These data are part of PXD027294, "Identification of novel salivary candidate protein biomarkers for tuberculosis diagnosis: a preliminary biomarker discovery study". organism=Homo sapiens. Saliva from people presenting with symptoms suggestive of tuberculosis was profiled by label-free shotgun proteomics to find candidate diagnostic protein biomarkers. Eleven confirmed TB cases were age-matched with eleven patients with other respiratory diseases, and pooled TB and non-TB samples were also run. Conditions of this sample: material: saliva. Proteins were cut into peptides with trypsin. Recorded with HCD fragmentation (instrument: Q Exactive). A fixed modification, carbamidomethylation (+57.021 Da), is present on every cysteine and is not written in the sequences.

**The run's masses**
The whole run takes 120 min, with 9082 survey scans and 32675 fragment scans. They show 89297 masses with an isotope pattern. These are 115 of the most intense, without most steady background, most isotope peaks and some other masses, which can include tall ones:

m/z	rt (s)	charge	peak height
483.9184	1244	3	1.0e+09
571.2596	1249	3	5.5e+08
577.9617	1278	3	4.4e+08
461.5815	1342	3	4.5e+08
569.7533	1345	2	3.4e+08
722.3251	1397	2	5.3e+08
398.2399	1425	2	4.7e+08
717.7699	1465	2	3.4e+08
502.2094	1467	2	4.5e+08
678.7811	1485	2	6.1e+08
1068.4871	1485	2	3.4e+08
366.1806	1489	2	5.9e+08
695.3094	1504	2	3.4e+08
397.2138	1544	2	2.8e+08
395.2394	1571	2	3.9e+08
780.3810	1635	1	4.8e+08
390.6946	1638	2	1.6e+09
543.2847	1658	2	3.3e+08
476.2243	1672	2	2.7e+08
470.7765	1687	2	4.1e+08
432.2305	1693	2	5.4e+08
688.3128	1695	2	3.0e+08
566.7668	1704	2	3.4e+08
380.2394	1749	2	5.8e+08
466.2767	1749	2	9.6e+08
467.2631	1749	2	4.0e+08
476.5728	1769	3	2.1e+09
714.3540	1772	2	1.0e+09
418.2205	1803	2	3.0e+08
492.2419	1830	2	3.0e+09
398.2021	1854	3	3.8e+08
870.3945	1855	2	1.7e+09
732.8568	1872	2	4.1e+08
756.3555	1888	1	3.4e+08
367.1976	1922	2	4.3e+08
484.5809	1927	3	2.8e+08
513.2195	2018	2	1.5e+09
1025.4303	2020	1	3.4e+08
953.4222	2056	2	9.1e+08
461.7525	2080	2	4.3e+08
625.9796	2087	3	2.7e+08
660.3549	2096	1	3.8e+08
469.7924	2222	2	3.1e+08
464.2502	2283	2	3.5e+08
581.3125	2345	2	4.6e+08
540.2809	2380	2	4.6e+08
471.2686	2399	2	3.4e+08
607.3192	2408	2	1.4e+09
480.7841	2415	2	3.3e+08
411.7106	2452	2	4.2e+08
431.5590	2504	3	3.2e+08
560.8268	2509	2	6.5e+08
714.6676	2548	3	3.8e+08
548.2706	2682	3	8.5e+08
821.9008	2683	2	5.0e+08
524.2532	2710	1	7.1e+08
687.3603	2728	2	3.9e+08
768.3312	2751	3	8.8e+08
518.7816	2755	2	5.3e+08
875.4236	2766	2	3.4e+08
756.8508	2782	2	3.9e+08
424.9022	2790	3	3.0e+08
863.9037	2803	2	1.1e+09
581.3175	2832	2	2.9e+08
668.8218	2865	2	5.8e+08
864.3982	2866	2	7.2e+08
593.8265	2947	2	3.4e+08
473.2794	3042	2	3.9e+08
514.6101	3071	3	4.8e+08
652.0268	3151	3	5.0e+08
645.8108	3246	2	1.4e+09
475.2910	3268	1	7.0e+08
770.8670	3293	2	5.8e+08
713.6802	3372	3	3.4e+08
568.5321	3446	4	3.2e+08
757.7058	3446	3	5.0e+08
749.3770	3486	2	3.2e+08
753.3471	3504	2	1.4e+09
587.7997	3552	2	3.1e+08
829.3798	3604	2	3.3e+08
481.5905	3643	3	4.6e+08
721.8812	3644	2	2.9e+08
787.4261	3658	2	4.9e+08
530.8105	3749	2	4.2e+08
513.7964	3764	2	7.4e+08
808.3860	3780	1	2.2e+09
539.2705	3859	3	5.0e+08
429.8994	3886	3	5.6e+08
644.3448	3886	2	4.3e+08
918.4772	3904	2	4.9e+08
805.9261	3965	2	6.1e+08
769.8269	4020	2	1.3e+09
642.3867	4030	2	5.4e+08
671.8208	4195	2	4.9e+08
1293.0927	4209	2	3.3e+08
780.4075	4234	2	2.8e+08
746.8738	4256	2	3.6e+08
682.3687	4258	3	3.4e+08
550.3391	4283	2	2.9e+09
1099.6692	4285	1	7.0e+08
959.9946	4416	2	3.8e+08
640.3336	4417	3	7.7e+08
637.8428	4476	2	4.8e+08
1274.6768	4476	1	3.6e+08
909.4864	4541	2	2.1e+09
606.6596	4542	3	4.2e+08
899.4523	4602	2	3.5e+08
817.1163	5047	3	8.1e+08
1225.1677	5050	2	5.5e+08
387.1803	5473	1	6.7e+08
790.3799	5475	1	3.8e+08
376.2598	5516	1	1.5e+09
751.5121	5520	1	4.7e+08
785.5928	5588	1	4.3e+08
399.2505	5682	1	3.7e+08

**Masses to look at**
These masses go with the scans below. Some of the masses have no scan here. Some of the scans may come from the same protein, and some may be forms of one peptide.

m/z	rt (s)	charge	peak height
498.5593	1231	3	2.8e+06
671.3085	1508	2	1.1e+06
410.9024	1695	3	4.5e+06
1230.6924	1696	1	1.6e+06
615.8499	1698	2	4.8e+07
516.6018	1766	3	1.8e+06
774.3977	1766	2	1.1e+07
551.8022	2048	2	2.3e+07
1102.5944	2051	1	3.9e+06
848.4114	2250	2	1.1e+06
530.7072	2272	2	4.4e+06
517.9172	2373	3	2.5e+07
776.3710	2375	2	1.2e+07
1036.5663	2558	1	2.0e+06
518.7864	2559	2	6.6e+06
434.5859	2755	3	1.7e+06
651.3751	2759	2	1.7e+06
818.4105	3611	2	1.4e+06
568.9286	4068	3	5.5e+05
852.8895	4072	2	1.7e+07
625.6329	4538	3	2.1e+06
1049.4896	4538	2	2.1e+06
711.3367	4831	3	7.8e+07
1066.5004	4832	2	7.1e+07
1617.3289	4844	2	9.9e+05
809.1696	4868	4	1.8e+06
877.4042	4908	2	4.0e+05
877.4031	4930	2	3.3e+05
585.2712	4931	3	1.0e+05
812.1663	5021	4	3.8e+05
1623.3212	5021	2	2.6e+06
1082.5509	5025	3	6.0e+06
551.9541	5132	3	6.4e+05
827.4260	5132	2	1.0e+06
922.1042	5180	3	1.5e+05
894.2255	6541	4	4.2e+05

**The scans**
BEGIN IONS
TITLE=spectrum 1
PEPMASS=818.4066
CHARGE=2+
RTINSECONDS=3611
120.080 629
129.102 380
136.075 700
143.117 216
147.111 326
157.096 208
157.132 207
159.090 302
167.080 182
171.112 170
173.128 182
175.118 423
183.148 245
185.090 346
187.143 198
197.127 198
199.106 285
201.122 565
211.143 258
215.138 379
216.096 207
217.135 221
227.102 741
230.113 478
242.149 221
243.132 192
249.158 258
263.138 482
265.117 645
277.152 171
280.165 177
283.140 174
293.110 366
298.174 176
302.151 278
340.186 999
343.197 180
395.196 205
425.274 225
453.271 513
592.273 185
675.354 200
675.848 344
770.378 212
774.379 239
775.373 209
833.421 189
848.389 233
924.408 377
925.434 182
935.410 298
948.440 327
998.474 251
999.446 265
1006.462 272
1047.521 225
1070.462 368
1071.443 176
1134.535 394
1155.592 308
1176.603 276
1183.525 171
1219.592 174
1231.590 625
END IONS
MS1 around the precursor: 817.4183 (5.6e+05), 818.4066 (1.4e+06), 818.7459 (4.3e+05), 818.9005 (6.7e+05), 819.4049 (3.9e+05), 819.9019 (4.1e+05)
Top candidate: IPELLASGMVDN(deam)M(ox)TK
P(correct): 0.35
Identified fragments: 129.102 -> y1-H2O+, 147.111 -> y1+, 183.148 -> a2+, 211.143 -> b2+, 340.186 -> b3+, 395.196 -> y3+, 425.274 -> a4+, 453.271 -> b4+, 592.273 -> y11++, 935.410 -> y9-CH4SO+, 1070.462 -> y10+, 1183.525 -> y11+

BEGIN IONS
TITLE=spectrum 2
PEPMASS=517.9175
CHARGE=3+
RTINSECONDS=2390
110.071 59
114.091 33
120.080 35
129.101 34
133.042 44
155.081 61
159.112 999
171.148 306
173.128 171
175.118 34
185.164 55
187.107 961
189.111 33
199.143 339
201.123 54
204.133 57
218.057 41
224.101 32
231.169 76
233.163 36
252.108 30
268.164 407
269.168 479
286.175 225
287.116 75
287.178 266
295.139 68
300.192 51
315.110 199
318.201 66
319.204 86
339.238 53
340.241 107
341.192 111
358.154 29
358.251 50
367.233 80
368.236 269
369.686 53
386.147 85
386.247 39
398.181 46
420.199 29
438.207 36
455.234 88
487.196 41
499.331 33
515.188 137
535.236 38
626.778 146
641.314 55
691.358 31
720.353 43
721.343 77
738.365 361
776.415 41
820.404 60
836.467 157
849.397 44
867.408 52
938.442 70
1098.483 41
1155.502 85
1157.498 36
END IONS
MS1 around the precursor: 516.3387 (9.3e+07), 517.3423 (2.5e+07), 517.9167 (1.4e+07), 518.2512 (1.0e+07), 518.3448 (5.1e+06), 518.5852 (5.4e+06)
Top candidate: SVLPGCAEPWNHGK
P(correct): 0.99
Identified fragments: 110.071 -> imm. H, 129.101 -> y1-H2O+, 133.042 -> imm. C(cam), 155.081 -> int PG, 159.112 -> a2+, 187.107 -> b2+, 204.133 -> y2+, 218.057 -> int GC, 252.108 -> int NH, 268.164 -> int LPG, 300.192 -> b3+, 315.110 -> int PGC, 341.192 -> y3+, 367.233 -> int VLPG, 369.686 -> y6++, 386.147 -> int PGCA, 398.181 -> int PWN, 438.207 -> y4-NH3+, 455.234 -> y4+, 515.188 -> int PGCAE, 535.236 -> int PWNH, 626.778 -> y11++, 641.314 -> y5+, 721.343 -> y6-NH3+, 738.365 -> y6+, 849.397 -> y7-H2O+, 867.408 -> y7+, 938.442 -> y8+, 1098.483 -> y9+, 1155.502 -> y10+

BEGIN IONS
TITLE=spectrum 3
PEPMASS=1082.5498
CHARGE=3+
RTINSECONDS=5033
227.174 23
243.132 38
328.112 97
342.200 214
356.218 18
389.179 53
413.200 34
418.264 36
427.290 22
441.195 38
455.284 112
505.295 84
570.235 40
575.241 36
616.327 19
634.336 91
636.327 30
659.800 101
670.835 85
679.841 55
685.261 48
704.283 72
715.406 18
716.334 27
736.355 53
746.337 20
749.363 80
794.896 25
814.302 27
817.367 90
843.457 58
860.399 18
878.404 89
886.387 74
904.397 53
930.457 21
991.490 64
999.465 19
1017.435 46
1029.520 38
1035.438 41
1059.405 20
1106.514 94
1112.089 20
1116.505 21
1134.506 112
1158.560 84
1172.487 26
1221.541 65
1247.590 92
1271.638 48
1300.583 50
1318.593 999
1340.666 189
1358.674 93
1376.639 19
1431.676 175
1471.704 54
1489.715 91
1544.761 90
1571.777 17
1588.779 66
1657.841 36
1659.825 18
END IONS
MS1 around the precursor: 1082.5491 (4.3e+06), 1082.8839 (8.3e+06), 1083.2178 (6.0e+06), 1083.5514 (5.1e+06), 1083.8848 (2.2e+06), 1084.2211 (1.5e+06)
Top candidate: VLELPYQGEELSMVILLPDDIEDESTGLK
P(correct): 0.99
Identified fragments: 227.174 -> int IL, 243.132 -> int LE, 328.112 -> int PDD, 342.200 -> b3+, 356.218 -> int LEL, 389.179 -> int PYQ, 418.264 -> y4+, 427.290 -> a4+, 441.195 -> int LPDD, 455.284 -> b4+, 505.295 -> y5+, 570.235 -> int PDDIE, 575.241 -> int PYQGE, 616.327 -> y6-H2O+, 634.336 -> y6+, 659.800 -> y12++, 685.261 -> int PDDIED, 704.283 -> int PYQGEE, 749.363 -> y7+, 843.457 -> b7+, 860.399 -> y8-H2O+, 878.404 -> y8+, 991.490 -> y9+, 1029.520 -> b9+, 1106.514 -> y10+, 1158.560 -> b10+, 1221.541 -> y11+, 1271.638 -> b11+, 1300.583 -> y12-H2O+, 1318.593 -> y12+, 1340.666 -> b12-H2O+, 1358.674 -> b12+, 1431.676 -> y13+, 1471.704 -> b13-H2O+, 1489.715 -> b13+, 1544.761 -> y14+, 1588.779 -> b14+, 1657.841 -> y15+

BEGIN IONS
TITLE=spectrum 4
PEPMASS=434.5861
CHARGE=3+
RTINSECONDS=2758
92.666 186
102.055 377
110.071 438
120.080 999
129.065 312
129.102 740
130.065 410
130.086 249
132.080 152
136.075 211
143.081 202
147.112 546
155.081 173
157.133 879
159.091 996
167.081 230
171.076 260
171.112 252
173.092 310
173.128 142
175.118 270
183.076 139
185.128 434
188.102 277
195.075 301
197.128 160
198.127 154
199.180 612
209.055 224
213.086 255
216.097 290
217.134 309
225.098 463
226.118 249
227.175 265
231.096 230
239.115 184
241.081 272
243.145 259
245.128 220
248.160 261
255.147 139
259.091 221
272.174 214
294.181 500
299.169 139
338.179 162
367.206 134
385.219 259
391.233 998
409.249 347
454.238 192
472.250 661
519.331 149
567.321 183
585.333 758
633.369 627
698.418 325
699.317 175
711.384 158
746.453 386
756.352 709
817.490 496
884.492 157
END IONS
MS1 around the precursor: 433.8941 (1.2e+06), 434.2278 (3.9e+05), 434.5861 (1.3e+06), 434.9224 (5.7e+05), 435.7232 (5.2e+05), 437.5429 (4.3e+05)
Top candidate: EEILAINKPFK
P(correct): 0.99
Identified fragments: 102.055 -> a1+, 120.080 -> imm. F, 129.102 -> y1-H2O+, 130.086 -> y1-NH3+, 147.112 -> y1+, 231.096 -> a2+, 241.081 -> b2-H2O+, 259.091 -> b2+, 294.181 -> y2+, 299.169 -> int AIN, 391.233 -> y3+, 409.249 -> y7++, 519.331 -> y4+, 633.369 -> y5+, 746.453 -> y6+, 817.490 -> y7+
Likely interfering peptide: NTAEWLLSHTK, charge 3, m/z 433.89; its peaks: 216.097 -> b2+, 248.160 -> y2+, 385.219 -> y3+, 472.250 -> y4+, 585.333 -> y5+, 698.418 -> y6+, 884.492 -> y7+

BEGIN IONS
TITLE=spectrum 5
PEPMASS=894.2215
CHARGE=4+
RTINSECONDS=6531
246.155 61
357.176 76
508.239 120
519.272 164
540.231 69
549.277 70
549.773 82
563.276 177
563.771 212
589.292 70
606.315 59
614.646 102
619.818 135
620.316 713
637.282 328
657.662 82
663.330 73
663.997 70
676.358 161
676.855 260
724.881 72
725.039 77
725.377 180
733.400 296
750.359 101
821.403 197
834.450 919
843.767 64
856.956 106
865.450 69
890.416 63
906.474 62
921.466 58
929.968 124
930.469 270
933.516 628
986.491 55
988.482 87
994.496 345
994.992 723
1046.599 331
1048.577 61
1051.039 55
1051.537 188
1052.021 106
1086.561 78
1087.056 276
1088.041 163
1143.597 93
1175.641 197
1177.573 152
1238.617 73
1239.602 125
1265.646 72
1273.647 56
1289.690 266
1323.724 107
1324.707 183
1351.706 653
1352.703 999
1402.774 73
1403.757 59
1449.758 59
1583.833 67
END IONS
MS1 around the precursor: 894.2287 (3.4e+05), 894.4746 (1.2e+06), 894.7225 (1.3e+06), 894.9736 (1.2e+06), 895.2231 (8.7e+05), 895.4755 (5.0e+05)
Top candidate: SGNTFRPEVHLLPPPSEELALNELVTLTCLAR
P(correct): 0.99
Identified fragments: 246.155 -> y2+, 357.176 -> int LNE, 508.239 -> int PPPSE, 519.272 -> y4+, 540.231 -> int PPSEE, 563.276 -> b10++, 619.818 -> b11++, 620.316 -> y5+, 637.282 -> int PPPSEE, 676.358 -> b12++, 676.855 -> b12++ isotope, 724.881 -> b13++, 733.400 -> y6+, 834.450 -> y7+, 865.450 -> b16++, 921.466 -> b17-NH3++, 929.968 -> b17++, 930.469 -> b17++ isotope, 933.516 -> y8+, 988.482 -> b9+, 994.496 -> b18++, 994.992 -> b18++ isotope, 1046.599 -> y9+, 1051.039 -> b19++, 1086.561 -> b20++, 1175.641 -> y10+, 1238.617 -> b11+, 1289.690 -> y11+, 1351.706 -> b12+, 1352.703 -> b12+ isotope, 1402.774 -> y12+

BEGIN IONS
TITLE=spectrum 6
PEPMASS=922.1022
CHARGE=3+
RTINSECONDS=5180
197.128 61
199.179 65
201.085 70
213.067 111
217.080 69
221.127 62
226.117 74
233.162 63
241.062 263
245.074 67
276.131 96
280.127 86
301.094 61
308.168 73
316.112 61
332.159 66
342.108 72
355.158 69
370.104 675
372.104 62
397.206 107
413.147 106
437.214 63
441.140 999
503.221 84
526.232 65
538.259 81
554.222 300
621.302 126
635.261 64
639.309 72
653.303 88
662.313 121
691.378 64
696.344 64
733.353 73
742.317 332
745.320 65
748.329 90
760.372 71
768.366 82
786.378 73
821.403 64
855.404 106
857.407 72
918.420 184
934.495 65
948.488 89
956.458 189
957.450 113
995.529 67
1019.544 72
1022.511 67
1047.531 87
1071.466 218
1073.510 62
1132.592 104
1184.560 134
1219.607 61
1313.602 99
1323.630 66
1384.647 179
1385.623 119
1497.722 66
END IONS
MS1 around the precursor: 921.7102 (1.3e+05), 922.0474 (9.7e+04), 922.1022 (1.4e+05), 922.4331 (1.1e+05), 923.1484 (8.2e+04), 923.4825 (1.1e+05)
Top candidate: ACSLAKTAFDEAIAELDTLSEESYK with an M+2 precursor
P(correct): 0.90
Identified fragments: 301.094 -> b3-H2O+, 316.112 -> int DEA, 397.206 -> y3+, 503.221 -> b5+, 742.317 -> y6+, 786.378 -> b8-NH3+, 855.404 -> y7+, 956.458 -> y8+, 1071.466 -> y9+, 1184.560 -> y10+, 1313.602 -> y11+, 1384.647 -> y12+, 1497.722 -> y13+

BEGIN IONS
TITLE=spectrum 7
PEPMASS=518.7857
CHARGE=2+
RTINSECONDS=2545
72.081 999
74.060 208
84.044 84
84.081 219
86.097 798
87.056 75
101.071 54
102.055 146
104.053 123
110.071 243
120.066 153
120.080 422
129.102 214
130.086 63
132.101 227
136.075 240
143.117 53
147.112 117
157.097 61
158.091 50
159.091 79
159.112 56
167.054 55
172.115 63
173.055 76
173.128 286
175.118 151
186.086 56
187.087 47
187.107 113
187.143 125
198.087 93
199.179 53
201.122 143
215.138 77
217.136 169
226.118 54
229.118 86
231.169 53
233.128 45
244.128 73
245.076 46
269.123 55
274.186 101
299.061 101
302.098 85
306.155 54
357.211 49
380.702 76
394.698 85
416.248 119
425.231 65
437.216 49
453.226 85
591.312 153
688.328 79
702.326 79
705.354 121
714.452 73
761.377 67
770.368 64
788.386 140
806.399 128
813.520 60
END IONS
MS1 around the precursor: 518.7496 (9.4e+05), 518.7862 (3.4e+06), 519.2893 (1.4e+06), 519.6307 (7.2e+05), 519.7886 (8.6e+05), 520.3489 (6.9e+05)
Top candidate: KDLYANTVL
P(correct): 0.99
Identified fragments: 72.081 -> imm. V, 74.060 -> imm. T, 84.081 -> imm. K-NH3, 86.097 -> imm. L/I, 87.056 -> imm. N, 132.101 -> y1+, 136.075 -> imm. Y, 226.118 -> b2-H2O+, 231.169 -> y2+, 244.128 -> b2+, 357.211 -> b3+, 394.698 -> b7-H2O++, 591.312 -> b5+, 688.328 -> b6-NH3+, 705.354 -> b6+, 788.386 -> b7-H2O+, 806.399 -> b7+

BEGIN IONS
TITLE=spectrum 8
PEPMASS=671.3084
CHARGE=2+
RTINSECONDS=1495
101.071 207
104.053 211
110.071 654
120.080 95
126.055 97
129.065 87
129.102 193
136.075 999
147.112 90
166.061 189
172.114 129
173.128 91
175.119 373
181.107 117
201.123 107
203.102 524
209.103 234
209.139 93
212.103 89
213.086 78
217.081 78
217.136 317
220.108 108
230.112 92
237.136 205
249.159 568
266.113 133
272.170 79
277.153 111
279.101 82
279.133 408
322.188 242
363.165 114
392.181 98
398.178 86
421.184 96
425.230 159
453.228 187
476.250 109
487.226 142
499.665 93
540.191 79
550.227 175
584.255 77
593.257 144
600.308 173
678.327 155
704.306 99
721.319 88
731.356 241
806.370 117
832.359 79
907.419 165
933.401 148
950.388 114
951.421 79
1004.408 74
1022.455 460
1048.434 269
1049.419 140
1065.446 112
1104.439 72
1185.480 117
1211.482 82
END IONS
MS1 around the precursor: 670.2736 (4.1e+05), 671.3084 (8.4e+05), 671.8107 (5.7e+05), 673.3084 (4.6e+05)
Top candidate: IYDTQK(carb)EMDR
P(correct): 0.70
Also possible: (carb)-IYDTQKEMDR (prob. 0.15)
Too few site-determining ions to place the modification firmly.
Identified fragments for the first candidate: 101.071 -> imm. Q, 104.053 -> imm. M, 136.075 -> imm. Y, 175.119 -> y1+, 249.159 -> a2+, 277.153 -> b2+, 392.181 -> b3+, 421.184 -> y3+, 550.227 -> y4+, 584.255 -> b9++, 704.306 -> y5-NH3+, 721.319 -> y5+, 832.359 -> y6-NH3+, 933.401 -> y7-NH3+, 1048.434 -> y8-NH3+, 1065.446 -> y8+, 1211.482 -> y9-NH3+

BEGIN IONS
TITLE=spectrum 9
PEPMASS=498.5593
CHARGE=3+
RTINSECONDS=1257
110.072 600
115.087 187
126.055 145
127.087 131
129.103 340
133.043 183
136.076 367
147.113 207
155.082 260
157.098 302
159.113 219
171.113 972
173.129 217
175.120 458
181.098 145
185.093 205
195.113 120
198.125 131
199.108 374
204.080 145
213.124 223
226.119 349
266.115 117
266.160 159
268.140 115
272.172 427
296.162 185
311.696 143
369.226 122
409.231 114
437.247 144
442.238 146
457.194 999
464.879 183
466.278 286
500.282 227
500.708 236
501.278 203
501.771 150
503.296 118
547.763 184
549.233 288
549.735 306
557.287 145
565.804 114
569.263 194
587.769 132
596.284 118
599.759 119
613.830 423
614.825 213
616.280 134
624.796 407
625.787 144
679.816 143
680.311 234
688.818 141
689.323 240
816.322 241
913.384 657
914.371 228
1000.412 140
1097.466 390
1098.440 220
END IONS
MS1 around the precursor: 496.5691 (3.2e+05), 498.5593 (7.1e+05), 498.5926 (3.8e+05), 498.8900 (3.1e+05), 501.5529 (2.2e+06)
Top candidate: TPPTPSPSCCHPR
P(correct): 0.99
Identified fragments: 110.072 -> imm. H, 133.043 -> imm. C(cam), 157.098 -> int PS-CO, 171.113 -> a2+, 175.120 -> y1+, 181.098 -> b2-H2O+, 185.093 -> int PS, 195.113 -> int PP, 199.108 -> b2+, 272.172 -> y2+, 296.162 -> b3+, 409.231 -> y3+, 457.194 -> y7++, 464.879 -> y12+++, 500.708 -> y8++, 549.233 -> y9++, 549.735 -> y9++ isotope, 569.263 -> y4+, 599.759 -> y10++, 816.322 -> y6+, 913.384 -> y7+, 1000.412 -> y8+, 1097.466 -> y9+

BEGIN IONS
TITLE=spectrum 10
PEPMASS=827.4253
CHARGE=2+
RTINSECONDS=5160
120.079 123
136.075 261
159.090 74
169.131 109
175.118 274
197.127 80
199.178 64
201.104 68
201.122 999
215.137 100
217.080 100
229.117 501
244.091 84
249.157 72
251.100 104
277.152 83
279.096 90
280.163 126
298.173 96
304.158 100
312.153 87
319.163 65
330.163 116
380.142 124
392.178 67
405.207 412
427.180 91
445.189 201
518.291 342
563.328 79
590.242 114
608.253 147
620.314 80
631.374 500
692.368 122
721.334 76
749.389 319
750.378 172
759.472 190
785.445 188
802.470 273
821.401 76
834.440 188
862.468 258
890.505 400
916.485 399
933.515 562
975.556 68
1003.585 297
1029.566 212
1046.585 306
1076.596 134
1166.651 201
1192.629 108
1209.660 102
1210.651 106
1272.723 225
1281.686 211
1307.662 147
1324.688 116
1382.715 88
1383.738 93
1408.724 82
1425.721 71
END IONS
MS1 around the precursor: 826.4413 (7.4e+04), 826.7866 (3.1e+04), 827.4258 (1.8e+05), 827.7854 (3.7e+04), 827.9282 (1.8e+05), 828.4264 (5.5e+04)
Top candidate: DLTDYLMK(carb)ILTER
P(correct): 0.90
Identified fragments: 136.075 -> imm. Y, 175.118 -> y1+, 197.127 -> int LT-H2O, 201.122 -> a2+, 215.137 -> int LT, 217.080 -> int TD, 229.117 -> b2+, 249.157 -> int YL-CO, 251.100 -> int DY-CO, 277.152 -> int YL, 279.096 -> int DY, 304.158 -> y2+, 312.153 -> b3-H2O+, 330.163 -> b3+, 380.142 -> int TDY, 392.178 -> int DYL, 405.207 -> y3+, 427.180 -> b4-H2O+, 445.189 -> b4+, 518.291 -> y4+, 590.242 -> b5-H2O+, 608.253 -> b5+, 631.374 -> y5+, 721.334 -> b6+, 785.445 -> y6-NH3+, 802.470 -> y6+, 916.485 -> y7-NH3+, 933.515 -> y7+, 1029.566 -> y8-NH3+, 1046.585 -> y8+, 1192.629 -> y9-NH3+, 1209.660 -> y9+, 1307.662 -> y10-NH3+, 1324.688 -> y10+, 1408.724 -> y11-NH3+, 1425.721 -> y11+

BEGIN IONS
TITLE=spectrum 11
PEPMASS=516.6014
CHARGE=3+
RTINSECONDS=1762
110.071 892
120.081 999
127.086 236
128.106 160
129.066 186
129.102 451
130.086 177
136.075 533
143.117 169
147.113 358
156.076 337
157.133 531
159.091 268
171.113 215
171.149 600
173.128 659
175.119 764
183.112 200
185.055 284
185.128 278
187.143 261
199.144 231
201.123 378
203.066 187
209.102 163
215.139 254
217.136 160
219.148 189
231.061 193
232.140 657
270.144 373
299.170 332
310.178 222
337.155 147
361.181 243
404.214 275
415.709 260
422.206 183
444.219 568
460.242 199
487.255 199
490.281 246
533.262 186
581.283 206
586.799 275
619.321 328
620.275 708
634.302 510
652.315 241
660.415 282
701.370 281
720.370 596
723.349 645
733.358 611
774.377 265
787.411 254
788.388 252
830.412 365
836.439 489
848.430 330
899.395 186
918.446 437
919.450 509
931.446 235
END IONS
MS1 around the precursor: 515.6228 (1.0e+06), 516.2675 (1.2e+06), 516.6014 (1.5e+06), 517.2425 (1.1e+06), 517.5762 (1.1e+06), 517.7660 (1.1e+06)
Top candidate: VVSSIEQK(carb)TEGAEK
P(correct): 0.40
Identified fragments: 129.102 -> y1-H2O+, 130.086 -> y1-NH3+, 147.113 -> y1+, 171.149 -> a2+, 199.144 -> b2+, 404.214 -> y4+, 634.302 -> y6+

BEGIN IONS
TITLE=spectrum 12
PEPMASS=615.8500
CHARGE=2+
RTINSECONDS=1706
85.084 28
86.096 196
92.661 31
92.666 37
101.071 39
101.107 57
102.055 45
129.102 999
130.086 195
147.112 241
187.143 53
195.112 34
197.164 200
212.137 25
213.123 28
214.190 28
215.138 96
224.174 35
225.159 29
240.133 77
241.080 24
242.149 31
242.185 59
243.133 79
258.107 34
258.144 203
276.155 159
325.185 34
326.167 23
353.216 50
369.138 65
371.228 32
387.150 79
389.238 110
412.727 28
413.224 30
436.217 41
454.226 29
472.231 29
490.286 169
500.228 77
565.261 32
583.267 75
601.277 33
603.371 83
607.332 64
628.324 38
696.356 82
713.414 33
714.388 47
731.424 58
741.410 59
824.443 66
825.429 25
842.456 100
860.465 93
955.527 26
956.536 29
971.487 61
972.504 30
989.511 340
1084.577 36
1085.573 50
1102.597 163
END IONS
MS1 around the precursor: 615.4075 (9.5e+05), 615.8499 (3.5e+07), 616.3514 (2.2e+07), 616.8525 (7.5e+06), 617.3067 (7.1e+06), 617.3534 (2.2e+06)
Top candidate: KIEEQLTLEK
P(correct): 0.99
Identified fragments: 86.096 -> imm. L/I, 101.071 -> imm. Q, 101.107 -> a1+, 102.055 -> imm. E, 129.102 -> y1-H2O+, 130.086 -> y1-NH3+, 147.112 -> y1+, 187.143 -> int LT-CO, 214.190 -> a2+, 215.138 -> int LT, 224.174 -> b2-H2O+, 225.159 -> b2-NH3+, 242.149 -> int QL, 242.185 -> b2+, 243.133 -> int IE, 258.107 -> int EQ, 258.144 -> y2-H2O+, 276.155 -> y2+, 353.216 -> b3-H2O+, 369.138 -> int EEQ-H2O, 371.228 -> b3+, 387.150 -> int EEQ, 389.238 -> y3+, 412.727 -> b7-H2O++, 413.224 -> b7-NH3++, 490.286 -> y4+, 603.371 -> y5+, 607.332 -> parent-NH3++, 628.324 -> b5+, 713.414 -> y6-H2O+, 731.424 -> y6+, 741.410 -> b6+, 824.443 -> b7-H2O+, 825.429 -> b7-NH3+, 842.456 -> b7+, 860.465 -> y7+, 955.527 -> b8+, 956.536 -> b8+ isotope, 971.487 -> y8-H2O+, 989.511 -> y8+, 1084.577 -> b9+, 1085.573 -> y9-NH3+, 1102.597 -> y9+

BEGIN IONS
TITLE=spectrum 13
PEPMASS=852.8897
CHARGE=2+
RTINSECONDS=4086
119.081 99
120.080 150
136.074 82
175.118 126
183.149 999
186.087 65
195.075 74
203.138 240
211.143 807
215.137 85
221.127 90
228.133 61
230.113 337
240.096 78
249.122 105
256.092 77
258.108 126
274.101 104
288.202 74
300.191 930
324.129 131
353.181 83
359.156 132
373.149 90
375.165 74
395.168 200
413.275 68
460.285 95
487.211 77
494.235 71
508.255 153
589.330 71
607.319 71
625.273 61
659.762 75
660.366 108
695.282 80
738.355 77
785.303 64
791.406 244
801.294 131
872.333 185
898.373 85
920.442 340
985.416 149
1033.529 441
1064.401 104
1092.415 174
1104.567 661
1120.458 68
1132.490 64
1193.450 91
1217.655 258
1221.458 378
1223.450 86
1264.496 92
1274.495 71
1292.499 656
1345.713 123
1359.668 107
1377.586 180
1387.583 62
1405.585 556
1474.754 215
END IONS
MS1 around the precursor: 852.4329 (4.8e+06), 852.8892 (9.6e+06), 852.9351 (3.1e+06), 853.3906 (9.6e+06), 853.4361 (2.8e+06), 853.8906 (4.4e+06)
Top candidate: GDTFSCMVGHEALPLA
P(correct): 0.90
Identified fragments: 120.080 -> imm. F, 203.138 -> y2+, 256.092 -> b3-H2O+, 274.101 -> b3+, 300.191 -> y3+, 324.129 -> int GHE, 395.168 -> int GHEA, 413.275 -> y4+, 1092.415 -> b10+, 1221.458 -> b11+, 1264.496 -> a12+, 1274.495 -> b12-H2O+, 1292.499 -> b12+, 1377.586 -> a13+, 1387.583 -> b13-H2O+, 1405.585 -> b13+

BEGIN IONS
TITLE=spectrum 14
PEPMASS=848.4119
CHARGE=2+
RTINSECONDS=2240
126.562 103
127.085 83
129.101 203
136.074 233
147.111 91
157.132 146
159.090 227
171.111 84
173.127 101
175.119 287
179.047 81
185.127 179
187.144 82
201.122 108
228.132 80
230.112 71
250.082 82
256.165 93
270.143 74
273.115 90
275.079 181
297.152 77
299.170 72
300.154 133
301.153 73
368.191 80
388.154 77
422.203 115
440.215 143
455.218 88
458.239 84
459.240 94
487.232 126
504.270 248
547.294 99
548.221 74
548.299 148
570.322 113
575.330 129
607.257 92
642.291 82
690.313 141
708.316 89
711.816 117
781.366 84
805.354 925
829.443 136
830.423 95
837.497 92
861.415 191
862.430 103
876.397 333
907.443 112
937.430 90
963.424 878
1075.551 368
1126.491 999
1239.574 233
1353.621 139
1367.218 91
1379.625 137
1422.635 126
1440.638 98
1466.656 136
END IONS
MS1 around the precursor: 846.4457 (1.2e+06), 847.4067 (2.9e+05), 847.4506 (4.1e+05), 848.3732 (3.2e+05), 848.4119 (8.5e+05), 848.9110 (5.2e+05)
Top candidate: ALASNLYSAPTSCQGR
P(correct): 0.99
Identified fragments: 136.074 -> imm. Y, 157.132 -> a2+, 175.119 -> y1+, 185.127 -> b2+, 228.132 -> int NL, 256.165 -> b3+, 270.143 -> int APT, 440.215 -> b5-NH3+, 570.322 -> b6+, 607.257 -> y5+, 708.316 -> y6+, 711.816 -> y13-H2O++, 805.354 -> y7+, 876.397 -> y8+, 963.424 -> y9+, 1126.491 -> y10+, 1239.574 -> y11+, 1353.621 -> y12+, 1422.635 -> y13-H2O+, 1440.638 -> y13+

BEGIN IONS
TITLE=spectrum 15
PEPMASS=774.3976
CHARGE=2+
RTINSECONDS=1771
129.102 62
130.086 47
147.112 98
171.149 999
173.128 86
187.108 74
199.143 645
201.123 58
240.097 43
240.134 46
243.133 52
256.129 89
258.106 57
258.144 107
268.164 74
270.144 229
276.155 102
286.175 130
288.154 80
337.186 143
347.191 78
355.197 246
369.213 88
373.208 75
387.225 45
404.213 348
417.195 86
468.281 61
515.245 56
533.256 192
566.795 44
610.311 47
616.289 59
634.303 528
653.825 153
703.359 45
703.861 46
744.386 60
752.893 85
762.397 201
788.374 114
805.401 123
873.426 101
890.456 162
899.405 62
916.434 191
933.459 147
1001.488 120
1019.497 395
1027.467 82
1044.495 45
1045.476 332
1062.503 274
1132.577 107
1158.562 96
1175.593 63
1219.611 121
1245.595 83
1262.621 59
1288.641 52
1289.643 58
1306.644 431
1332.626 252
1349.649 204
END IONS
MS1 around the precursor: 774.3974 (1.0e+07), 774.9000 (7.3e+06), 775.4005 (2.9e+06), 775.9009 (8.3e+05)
Top candidate: VVSSIEQK(carb)TEGAEK
P(correct): 0.90
Identified fragments: 129.102 -> y1-H2O+, 130.086 -> y1-NH3+, 147.112 -> y1+, 171.149 -> a2+, 173.128 -> int SI-CO, 187.108 -> int VS, 199.143 -> b2+, 201.123 -> int SI, 240.097 -> int EQ-H2O, 243.133 -> int IE, 258.106 -> int EQ, 258.144 -> y2-H2O+, 268.164 -> b3-H2O+, 270.144 -> int SSI-H2O, 276.155 -> y2+, 286.175 -> b3+, 288.154 -> int SSI, 347.191 -> y3+, 355.197 -> b4-H2O+, 373.208 -> b4+, 387.225 -> int VSSI, 404.213 -> y4+, 417.195 -> int SSIE, 468.281 -> b5-H2O+, 515.245 -> y5-H2O+, 533.256 -> y5+, 616.289 -> y6-H2O+, 634.303 -> y6+, 788.374 -> y7-NH3+, 805.401 -> y7+, 916.434 -> y8-NH3+, 933.459 -> y8+, 1044.495 -> y9-H2O+, 1045.476 -> y9-NH3+, 1062.503 -> y9+, 1158.562 -> y10-NH3+, 1175.593 -> y10+, 1245.595 -> y11-NH3+, 1262.621 -> y11+, 1332.626 -> y12-NH3+, 1349.649 -> y12+

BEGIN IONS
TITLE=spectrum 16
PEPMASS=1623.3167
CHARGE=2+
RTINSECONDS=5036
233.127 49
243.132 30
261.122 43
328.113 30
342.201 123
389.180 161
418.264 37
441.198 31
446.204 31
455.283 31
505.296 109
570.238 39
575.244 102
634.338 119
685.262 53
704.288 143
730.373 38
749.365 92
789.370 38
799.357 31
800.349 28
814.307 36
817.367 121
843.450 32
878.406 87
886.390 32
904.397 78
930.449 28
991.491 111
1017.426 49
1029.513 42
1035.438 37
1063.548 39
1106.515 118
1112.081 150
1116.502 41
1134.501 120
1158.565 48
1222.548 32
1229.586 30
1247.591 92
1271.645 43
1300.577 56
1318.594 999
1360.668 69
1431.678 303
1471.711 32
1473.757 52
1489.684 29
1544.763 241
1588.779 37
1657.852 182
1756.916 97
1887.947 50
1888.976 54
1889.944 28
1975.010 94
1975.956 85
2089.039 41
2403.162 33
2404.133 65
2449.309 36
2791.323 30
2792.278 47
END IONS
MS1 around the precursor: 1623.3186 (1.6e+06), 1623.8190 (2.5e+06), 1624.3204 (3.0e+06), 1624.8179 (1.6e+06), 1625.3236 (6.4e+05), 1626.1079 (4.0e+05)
Same neutral mass as scan 3, in a different charge state and at about the same time. Shared peaks include that scan's y7+, y8+, y9+, y10+, y12+, y13+, y14+ and y15+.
Top candidate: VLELPYQGEELSMVILLPDDIEDESTGLK
P(correct): 0.99
Identified fragments: 233.127 -> int PY-CO, 243.132 -> int LE, 261.122 -> int PY, 328.113 -> int PDD, 342.201 -> b3+, 389.180 -> int PYQ, 418.264 -> y4+, 441.198 -> int LPDD, 446.204 -> int PYQG, 455.283 -> b4+, 505.296 -> y5+, 570.238 -> int PDDIE, 575.244 -> int PYQGE, 634.338 -> y6+, 685.262 -> int PDDIED, 704.288 -> int PYQGEE, 749.365 -> y7+, 843.450 -> b7+, 878.406 -> y8+, 991.491 -> y9+, 1029.513 -> b9+, 1106.515 -> y10+, 1158.565 -> b10+, 1271.645 -> b11+, 1300.577 -> y12-H2O+, 1318.594 -> y12+, 1431.678 -> y13+, 1471.711 -> b13-H2O+, 1544.763 -> y14+, 1588.779 -> b14+, 1657.852 -> y15+, 1756.916 -> y16+, 1887.947 -> y17+, 2403.162 -> y22+, 2791.323 -> y25+

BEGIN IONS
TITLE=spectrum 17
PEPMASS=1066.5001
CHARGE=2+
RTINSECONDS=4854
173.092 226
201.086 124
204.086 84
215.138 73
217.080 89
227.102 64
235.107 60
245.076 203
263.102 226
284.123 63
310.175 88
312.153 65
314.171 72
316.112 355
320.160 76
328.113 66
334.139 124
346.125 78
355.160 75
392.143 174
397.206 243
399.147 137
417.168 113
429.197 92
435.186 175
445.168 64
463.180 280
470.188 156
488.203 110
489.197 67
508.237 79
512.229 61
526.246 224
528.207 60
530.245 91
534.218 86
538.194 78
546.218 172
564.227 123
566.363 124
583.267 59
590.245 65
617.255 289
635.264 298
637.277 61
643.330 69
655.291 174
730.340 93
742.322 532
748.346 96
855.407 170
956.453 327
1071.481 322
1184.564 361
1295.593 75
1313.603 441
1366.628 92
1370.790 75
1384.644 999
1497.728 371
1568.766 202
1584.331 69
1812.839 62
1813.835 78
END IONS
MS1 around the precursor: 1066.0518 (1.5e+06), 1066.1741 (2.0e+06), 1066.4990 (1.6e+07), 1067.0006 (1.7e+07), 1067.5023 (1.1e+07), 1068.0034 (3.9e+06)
Top candidate: TAFDEAIAELDTLSEESYK
P(correct): 0.99
Identified fragments: 173.092 -> b2+, 201.086 -> int EA, 215.138 -> int TL, 217.080 -> int DT, 235.107 -> int FD-CO, 245.076 -> int DE, 263.102 -> int FD, 310.175 -> y2+, 314.171 -> int EAI, 316.112 -> int DEA, 320.160 -> b3+, 328.113 -> int SEE-H2O, 334.139 -> int AFD, 346.125 -> int SEE, 392.143 -> int FDE, 397.206 -> y3+, 429.197 -> int DEAI, 435.186 -> b4+, 463.180 -> int AFDE, 508.237 -> y4-H2O+, 526.246 -> y4+, 546.218 -> b5-H2O+, 564.227 -> b5+, 617.255 -> b6-H2O+, 635.264 -> b6+, 637.277 -> y5-H2O+, 655.291 -> y5+, 730.340 -> b7-H2O+, 742.322 -> y6+, 748.346 -> b7+, 855.407 -> y7+, 956.453 -> y8+, 1071.481 -> y9+, 1184.564 -> y10+, 1295.593 -> y11-H2O+, 1313.603 -> y11+, 1366.628 -> y12-H2O+, 1384.644 -> y12+, 1497.728 -> y13+, 1568.766 -> y14+, 1812.839 -> y16+, 1813.835 -> y16+ isotope

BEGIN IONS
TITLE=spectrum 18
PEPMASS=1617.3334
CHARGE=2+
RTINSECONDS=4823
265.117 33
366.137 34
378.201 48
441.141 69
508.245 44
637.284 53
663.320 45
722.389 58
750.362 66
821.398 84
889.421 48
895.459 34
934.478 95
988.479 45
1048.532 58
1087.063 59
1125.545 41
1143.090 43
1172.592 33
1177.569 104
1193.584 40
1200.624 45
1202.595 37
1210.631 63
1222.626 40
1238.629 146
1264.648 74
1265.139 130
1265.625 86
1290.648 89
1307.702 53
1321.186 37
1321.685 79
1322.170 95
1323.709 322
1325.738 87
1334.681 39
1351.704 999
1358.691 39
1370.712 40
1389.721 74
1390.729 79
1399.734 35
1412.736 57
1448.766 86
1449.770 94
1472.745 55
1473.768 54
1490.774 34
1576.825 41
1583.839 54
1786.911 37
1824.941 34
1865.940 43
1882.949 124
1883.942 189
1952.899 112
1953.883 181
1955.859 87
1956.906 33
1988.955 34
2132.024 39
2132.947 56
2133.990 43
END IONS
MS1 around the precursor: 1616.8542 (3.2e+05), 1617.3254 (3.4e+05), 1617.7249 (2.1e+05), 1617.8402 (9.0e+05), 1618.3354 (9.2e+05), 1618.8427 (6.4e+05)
Against scan 5, this peptide measures about 340.20 Da lighter. Recurring here: that scan's b9+, b11+ and b12+.
Top candidate: SGNTFRPEVHLLPPPSEELALNELVTLTC
P(correct): 0.90
Identified fragments: 637.284 -> int PPPSEE, 663.320 -> b6+, 889.421 -> b8+, 988.479 -> b9+, 1125.545 -> b10+, 1143.090 -> b21++, 1210.631 -> a11+, 1238.629 -> b11+, 1264.648 -> b23++, 1265.139 -> b23++ isotope, 1321.186 -> b24++, 1321.685 -> b24++ isotope, 1323.709 -> a12+, 1334.681 -> b12-NH3+, 1351.704 -> b12+, 1358.691 -> y12-NH3+, 1370.712 -> b25++, 1412.736 -> b26-NH3++, 1448.766 -> b13+, 1449.770 -> b13+ isotope, 1865.940 -> y17-NH3+, 1882.949 -> y17+, 1883.942 -> y17+ isotope

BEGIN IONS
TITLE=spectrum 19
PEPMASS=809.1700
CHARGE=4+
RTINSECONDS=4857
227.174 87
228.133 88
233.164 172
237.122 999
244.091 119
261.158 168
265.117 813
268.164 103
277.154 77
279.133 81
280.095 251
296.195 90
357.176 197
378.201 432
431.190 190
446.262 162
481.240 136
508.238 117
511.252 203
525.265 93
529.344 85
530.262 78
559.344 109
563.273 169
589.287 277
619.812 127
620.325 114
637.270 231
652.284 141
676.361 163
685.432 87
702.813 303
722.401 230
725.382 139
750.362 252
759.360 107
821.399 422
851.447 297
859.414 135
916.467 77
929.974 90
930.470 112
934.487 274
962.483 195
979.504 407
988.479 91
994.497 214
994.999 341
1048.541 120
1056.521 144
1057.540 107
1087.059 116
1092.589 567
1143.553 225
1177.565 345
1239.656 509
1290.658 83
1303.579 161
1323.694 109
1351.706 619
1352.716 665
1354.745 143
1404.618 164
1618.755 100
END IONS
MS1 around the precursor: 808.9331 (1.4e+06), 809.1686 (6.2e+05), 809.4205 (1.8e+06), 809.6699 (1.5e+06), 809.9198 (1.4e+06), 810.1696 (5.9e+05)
Relative to scan 5, this peptide measures about 340.21 Da lighter. Shared peaks include that scan's b9+, b10++, b11++, b12+, b12++, b17++ and b18++.
Top candidate: SGNTFRPEVHLLPPPSEELALNELVTLTC
P(correct): 0.90
Identified fragments: 280.095 -> y2+, 563.273 -> b10++, 619.812 -> b11++, 620.325 -> b17+++, 676.361 -> b12++, 929.974 -> b17++, 930.470 -> b17++ isotope, 988.479 -> b9+, 994.497 -> b18++, 994.999 -> b18++ isotope, 1351.706 -> b12+, 1352.716 -> b12+ isotope

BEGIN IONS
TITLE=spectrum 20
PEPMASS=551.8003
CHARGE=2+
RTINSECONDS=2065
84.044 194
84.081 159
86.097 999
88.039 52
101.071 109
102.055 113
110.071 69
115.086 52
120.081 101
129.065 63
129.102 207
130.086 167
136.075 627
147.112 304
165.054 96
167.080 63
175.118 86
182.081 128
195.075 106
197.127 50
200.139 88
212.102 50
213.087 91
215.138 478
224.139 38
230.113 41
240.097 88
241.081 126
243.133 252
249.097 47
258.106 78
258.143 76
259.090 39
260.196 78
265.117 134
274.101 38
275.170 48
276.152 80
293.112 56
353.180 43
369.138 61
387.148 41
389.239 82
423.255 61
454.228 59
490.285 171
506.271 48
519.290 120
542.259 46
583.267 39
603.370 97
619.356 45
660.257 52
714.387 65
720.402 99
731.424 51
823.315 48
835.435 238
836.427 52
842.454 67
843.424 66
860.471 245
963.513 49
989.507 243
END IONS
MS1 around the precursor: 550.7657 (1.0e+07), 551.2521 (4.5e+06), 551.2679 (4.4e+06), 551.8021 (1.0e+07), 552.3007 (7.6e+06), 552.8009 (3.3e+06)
Compared with scan 12, the neutral mass is about 128.10 Da lighter. Shared peaks include that scan's y1+, y2+, y3+, y4+, y5+, y6+, y7+ and y8+. Moved by the same mass: that scan's b3+ to 243.133 (b2+ here).
Top candidate: IEEQLTLEK
P(correct): 0.99
Identified fragments: 84.044 -> imm. E-H2O, 84.081 -> imm. K-NH3, 86.097 -> imm. L/I, 101.071 -> imm. Q, 102.055 -> imm. E, 129.102 -> y1-H2O+, 130.086 -> y1-NH3+, 147.112 -> y1+, 215.138 -> a2+, 230.113 -> int EQ-CO, 240.097 -> int EQ-H2O, 241.081 -> int EE-H2O, 243.133 -> b2+, 258.106 -> int EQ, 258.143 -> y2-H2O+, 259.090 -> int EE, 276.152 -> y2+, 369.138 -> int EEQ-H2O, 387.148 -> int EEQ, 389.239 -> y3+, 490.285 -> y4+, 603.370 -> y5+, 731.424 -> y6+, 842.454 -> y7-H2O+, 860.471 -> y7+, 989.507 -> y8+

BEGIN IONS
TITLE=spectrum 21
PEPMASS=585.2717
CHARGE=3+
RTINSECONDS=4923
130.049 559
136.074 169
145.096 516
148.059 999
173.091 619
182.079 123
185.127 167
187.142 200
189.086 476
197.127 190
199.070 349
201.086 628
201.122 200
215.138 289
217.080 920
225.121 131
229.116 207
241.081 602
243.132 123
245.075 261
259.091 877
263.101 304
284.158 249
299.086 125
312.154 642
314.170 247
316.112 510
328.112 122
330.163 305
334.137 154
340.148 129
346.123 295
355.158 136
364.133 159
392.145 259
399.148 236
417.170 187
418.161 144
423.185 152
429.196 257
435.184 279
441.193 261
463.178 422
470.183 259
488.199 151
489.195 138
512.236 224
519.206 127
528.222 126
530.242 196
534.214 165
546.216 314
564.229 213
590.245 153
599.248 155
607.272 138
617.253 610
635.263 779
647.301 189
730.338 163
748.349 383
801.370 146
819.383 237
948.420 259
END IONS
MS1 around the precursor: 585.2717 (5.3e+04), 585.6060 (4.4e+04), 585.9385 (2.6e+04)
Compared with scan 17, the neutral mass is about 378.19 Da lighter. Shared peaks include that scan's b2+, b4+, b5+, b6+ and b7+. Shifted by that mass: that scan's y4+ to 148.059 (y1+ here), y6+ to 364.133 (y3+ here).
Top candidate: TAFDEAIAELDTLSEE
P(correct): 0.99
Identified fragments: 130.049 -> y1-H2O+, 145.096 -> a2+, 148.059 -> y1+, 173.091 -> b2+, 259.091 -> y2-H2O+, 312.154 -> int LDT-H2O, 314.170 -> int EAI, 316.112 -> int DEA, 330.163 -> int LDT, 334.137 -> int AFD, 346.123 -> y3-H2O+, 364.133 -> y3+, 392.145 -> int FDE, 417.170 -> b4-H2O+, 429.196 -> int DEAI, 435.184 -> b4+, 463.178 -> int AFDE, 546.216 -> b5-H2O+, 564.229 -> b5+, 607.272 -> a6+, 617.253 -> b6-H2O+, 635.263 -> b6+, 730.338 -> b7-H2O+, 748.349 -> b7+, 801.370 -> b8-H2O+, 819.383 -> b8+, 948.420 -> b9+

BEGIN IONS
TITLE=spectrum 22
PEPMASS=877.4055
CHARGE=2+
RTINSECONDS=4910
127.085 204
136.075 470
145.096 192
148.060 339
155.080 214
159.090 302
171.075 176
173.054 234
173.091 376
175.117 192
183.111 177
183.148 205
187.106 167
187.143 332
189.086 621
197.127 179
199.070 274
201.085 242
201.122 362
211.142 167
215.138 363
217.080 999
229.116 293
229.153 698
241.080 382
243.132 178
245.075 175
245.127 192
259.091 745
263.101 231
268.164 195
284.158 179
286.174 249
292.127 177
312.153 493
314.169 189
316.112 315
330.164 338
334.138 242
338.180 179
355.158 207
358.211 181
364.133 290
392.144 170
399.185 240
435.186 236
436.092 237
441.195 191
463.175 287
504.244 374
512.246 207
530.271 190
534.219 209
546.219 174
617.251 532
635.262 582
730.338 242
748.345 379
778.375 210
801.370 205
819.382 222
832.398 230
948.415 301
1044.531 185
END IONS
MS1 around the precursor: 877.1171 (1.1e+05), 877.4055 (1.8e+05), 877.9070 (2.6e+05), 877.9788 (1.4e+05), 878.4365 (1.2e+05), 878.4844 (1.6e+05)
Same neutral mass as scan 21, at another charge and at about the same time. Shared peaks include that scan's b2+, b4+, b6+, b7+, b8+, y1+ and y3+.
Top candidate: TAFDEAIAELDTLSEE
P(correct): 0.99
Identified fragments: 145.096 -> a2+, 148.060 -> y1+, 155.080 -> b2-H2O+, 173.091 -> b2+, 259.091 -> y2-H2O+, 312.153 -> int LDT-H2O, 314.169 -> int EAI, 316.112 -> int DEA, 330.164 -> int LDT, 334.138 -> int AFD, 364.133 -> y3+, 392.144 -> int FDE, 435.186 -> b4+, 546.219 -> b5-H2O+, 617.251 -> b6-H2O+, 635.262 -> b6+, 730.338 -> b7-H2O+, 748.345 -> b7+, 801.370 -> b8-H2O+, 819.382 -> b8+

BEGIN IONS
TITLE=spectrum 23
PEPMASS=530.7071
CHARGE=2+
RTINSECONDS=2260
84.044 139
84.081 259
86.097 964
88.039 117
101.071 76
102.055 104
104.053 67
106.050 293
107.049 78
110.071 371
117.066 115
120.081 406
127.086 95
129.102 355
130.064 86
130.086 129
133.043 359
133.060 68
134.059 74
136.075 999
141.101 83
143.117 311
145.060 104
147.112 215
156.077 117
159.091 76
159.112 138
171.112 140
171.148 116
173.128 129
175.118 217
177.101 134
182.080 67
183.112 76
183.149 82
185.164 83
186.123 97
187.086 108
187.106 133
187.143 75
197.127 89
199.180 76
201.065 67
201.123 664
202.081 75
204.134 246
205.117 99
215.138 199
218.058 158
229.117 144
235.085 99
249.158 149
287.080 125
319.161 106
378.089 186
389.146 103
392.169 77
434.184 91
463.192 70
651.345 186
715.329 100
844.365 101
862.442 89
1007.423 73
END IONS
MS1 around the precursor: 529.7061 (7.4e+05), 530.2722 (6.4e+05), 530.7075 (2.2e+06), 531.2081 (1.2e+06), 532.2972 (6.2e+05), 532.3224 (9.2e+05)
Top candidate: unidentified

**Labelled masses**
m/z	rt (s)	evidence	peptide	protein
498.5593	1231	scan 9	TPPTPSPSCCHPR	IGHA1
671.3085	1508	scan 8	IYDTQK(carb)EMDR (site uncertain)	CES2
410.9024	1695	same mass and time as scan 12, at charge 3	KIEEQLTLEK	SERPINB1
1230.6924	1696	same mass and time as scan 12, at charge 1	KIEEQLTLEK	SERPINB1
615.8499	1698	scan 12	KIEEQLTLEK	SERPINB1
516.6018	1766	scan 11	VVSSIEQK(carb)TEGAEK (only a guess)	YWHAZ, if the peptide is right
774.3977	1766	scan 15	VVSSIEQK(carb)TEGAEK	YWHAZ
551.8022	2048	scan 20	IEEQLTLEK	SERPINB1
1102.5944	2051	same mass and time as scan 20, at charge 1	IEEQLTLEK	SERPINB1
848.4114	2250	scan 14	ALASNLYSAPTSCQGR	ENDOU
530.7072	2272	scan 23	unknown	-
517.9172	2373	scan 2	SVLPGCAEPWNHGK	IGHA1
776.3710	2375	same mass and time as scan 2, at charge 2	SVLPGCAEPWNHGK	IGHA1
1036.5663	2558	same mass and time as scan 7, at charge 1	KDLYANTVL	ACTG1 (or a close relative)
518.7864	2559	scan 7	KDLYANTVL	ACTG1 (or a close relative)
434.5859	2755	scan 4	EEILAINKPFK	CES2
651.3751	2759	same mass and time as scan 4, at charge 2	EEILAINKPFK	CES2
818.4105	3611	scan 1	IPELLASGMVDN(deam)M(ox)TK (only a guess)	SERPINB1, if the peptide is right
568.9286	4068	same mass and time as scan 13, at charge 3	GDTFSCMVGHEALPLA	IGHA1
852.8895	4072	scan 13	GDTFSCMVGHEALPLA	IGHA1
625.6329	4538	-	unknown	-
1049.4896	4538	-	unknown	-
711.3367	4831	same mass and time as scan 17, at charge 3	TAFDEAIAELDTLSEESYK	YWHAZ
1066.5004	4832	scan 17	TAFDEAIAELDTLSEESYK	YWHAZ
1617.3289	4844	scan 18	SGNTFRPEVHLLPPPSEELALNELVTLTC	IGHA1 (or a close relative)
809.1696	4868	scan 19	SGNTFRPEVHLLPPPSEELALNELVTLTC	IGHA1 (or a close relative)
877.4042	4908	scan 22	TAFDEAIAELDTLSEE	YWHAZ
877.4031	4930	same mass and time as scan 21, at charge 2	TAFDEAIAELDTLSEE	YWHAZ
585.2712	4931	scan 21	TAFDEAIAELDTLSEE	YWHAZ
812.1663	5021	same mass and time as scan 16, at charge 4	VLELPYQGEELSMVILLPDDIEDESTGLK	SERPINB1
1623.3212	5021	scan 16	VLELPYQGEELSMVILLPDDIEDESTGLK	SERPINB1
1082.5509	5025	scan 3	VLELPYQGEELSMVILLPDDIEDESTGLK	SERPINB1
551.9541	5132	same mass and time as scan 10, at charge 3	DLTDYLMK(carb)ILTER	ACTG1 (or a close relative)
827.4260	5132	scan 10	DLTDYLMK(carb)ILTER	ACTG1 (or a close relative)
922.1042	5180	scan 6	ACSLAKTAFDEAIAELDTLSEESYK with an M+2 precursor	YWHAZ
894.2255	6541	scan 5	SGNTFRPEVHLLPPPSEELALNELVTLTCLAR	IGHA1 (or a close relative)

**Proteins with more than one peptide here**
- Scans 2, 5, 9, 13, 18 and 19: 5 peptides of Immunoglobulin heavy constant alpha 1 (IGHA1, P01876). These scans cover residues 114-126, 187-200, 222-253 and 308-323 of its 398 residues. 2 of the peptides could also come from a close relative.
- Scans 3, 12, 16 and 20: 3 peptides of Leukocyte elastase inhibitor (SERPINB1, P30740). These scans cover residues 216-254 of its 379 residues. Scan 1 may belong here too.
- Scans 4 and 8: 2 peptides of Cocaine esterase (CES2, O00748). These scans cover residues 298-308 and 356-365 of its 559 residues.
- Scans 6, 15, 17, 21 and 22: 4 peptides of 14-3-3 protein zeta/delta (YWHAZ, P63104). These scans cover residues 61-74 and 188-212 of its 245 residues. Scan 11 may belong here too.
- Scans 7 and 10: 2 peptides of Actin, cytoplasmic 2 (ACTG1, P63261). These scans cover residues 184-196 and 291-299 of its 375 residues. Each could also come from a close relative.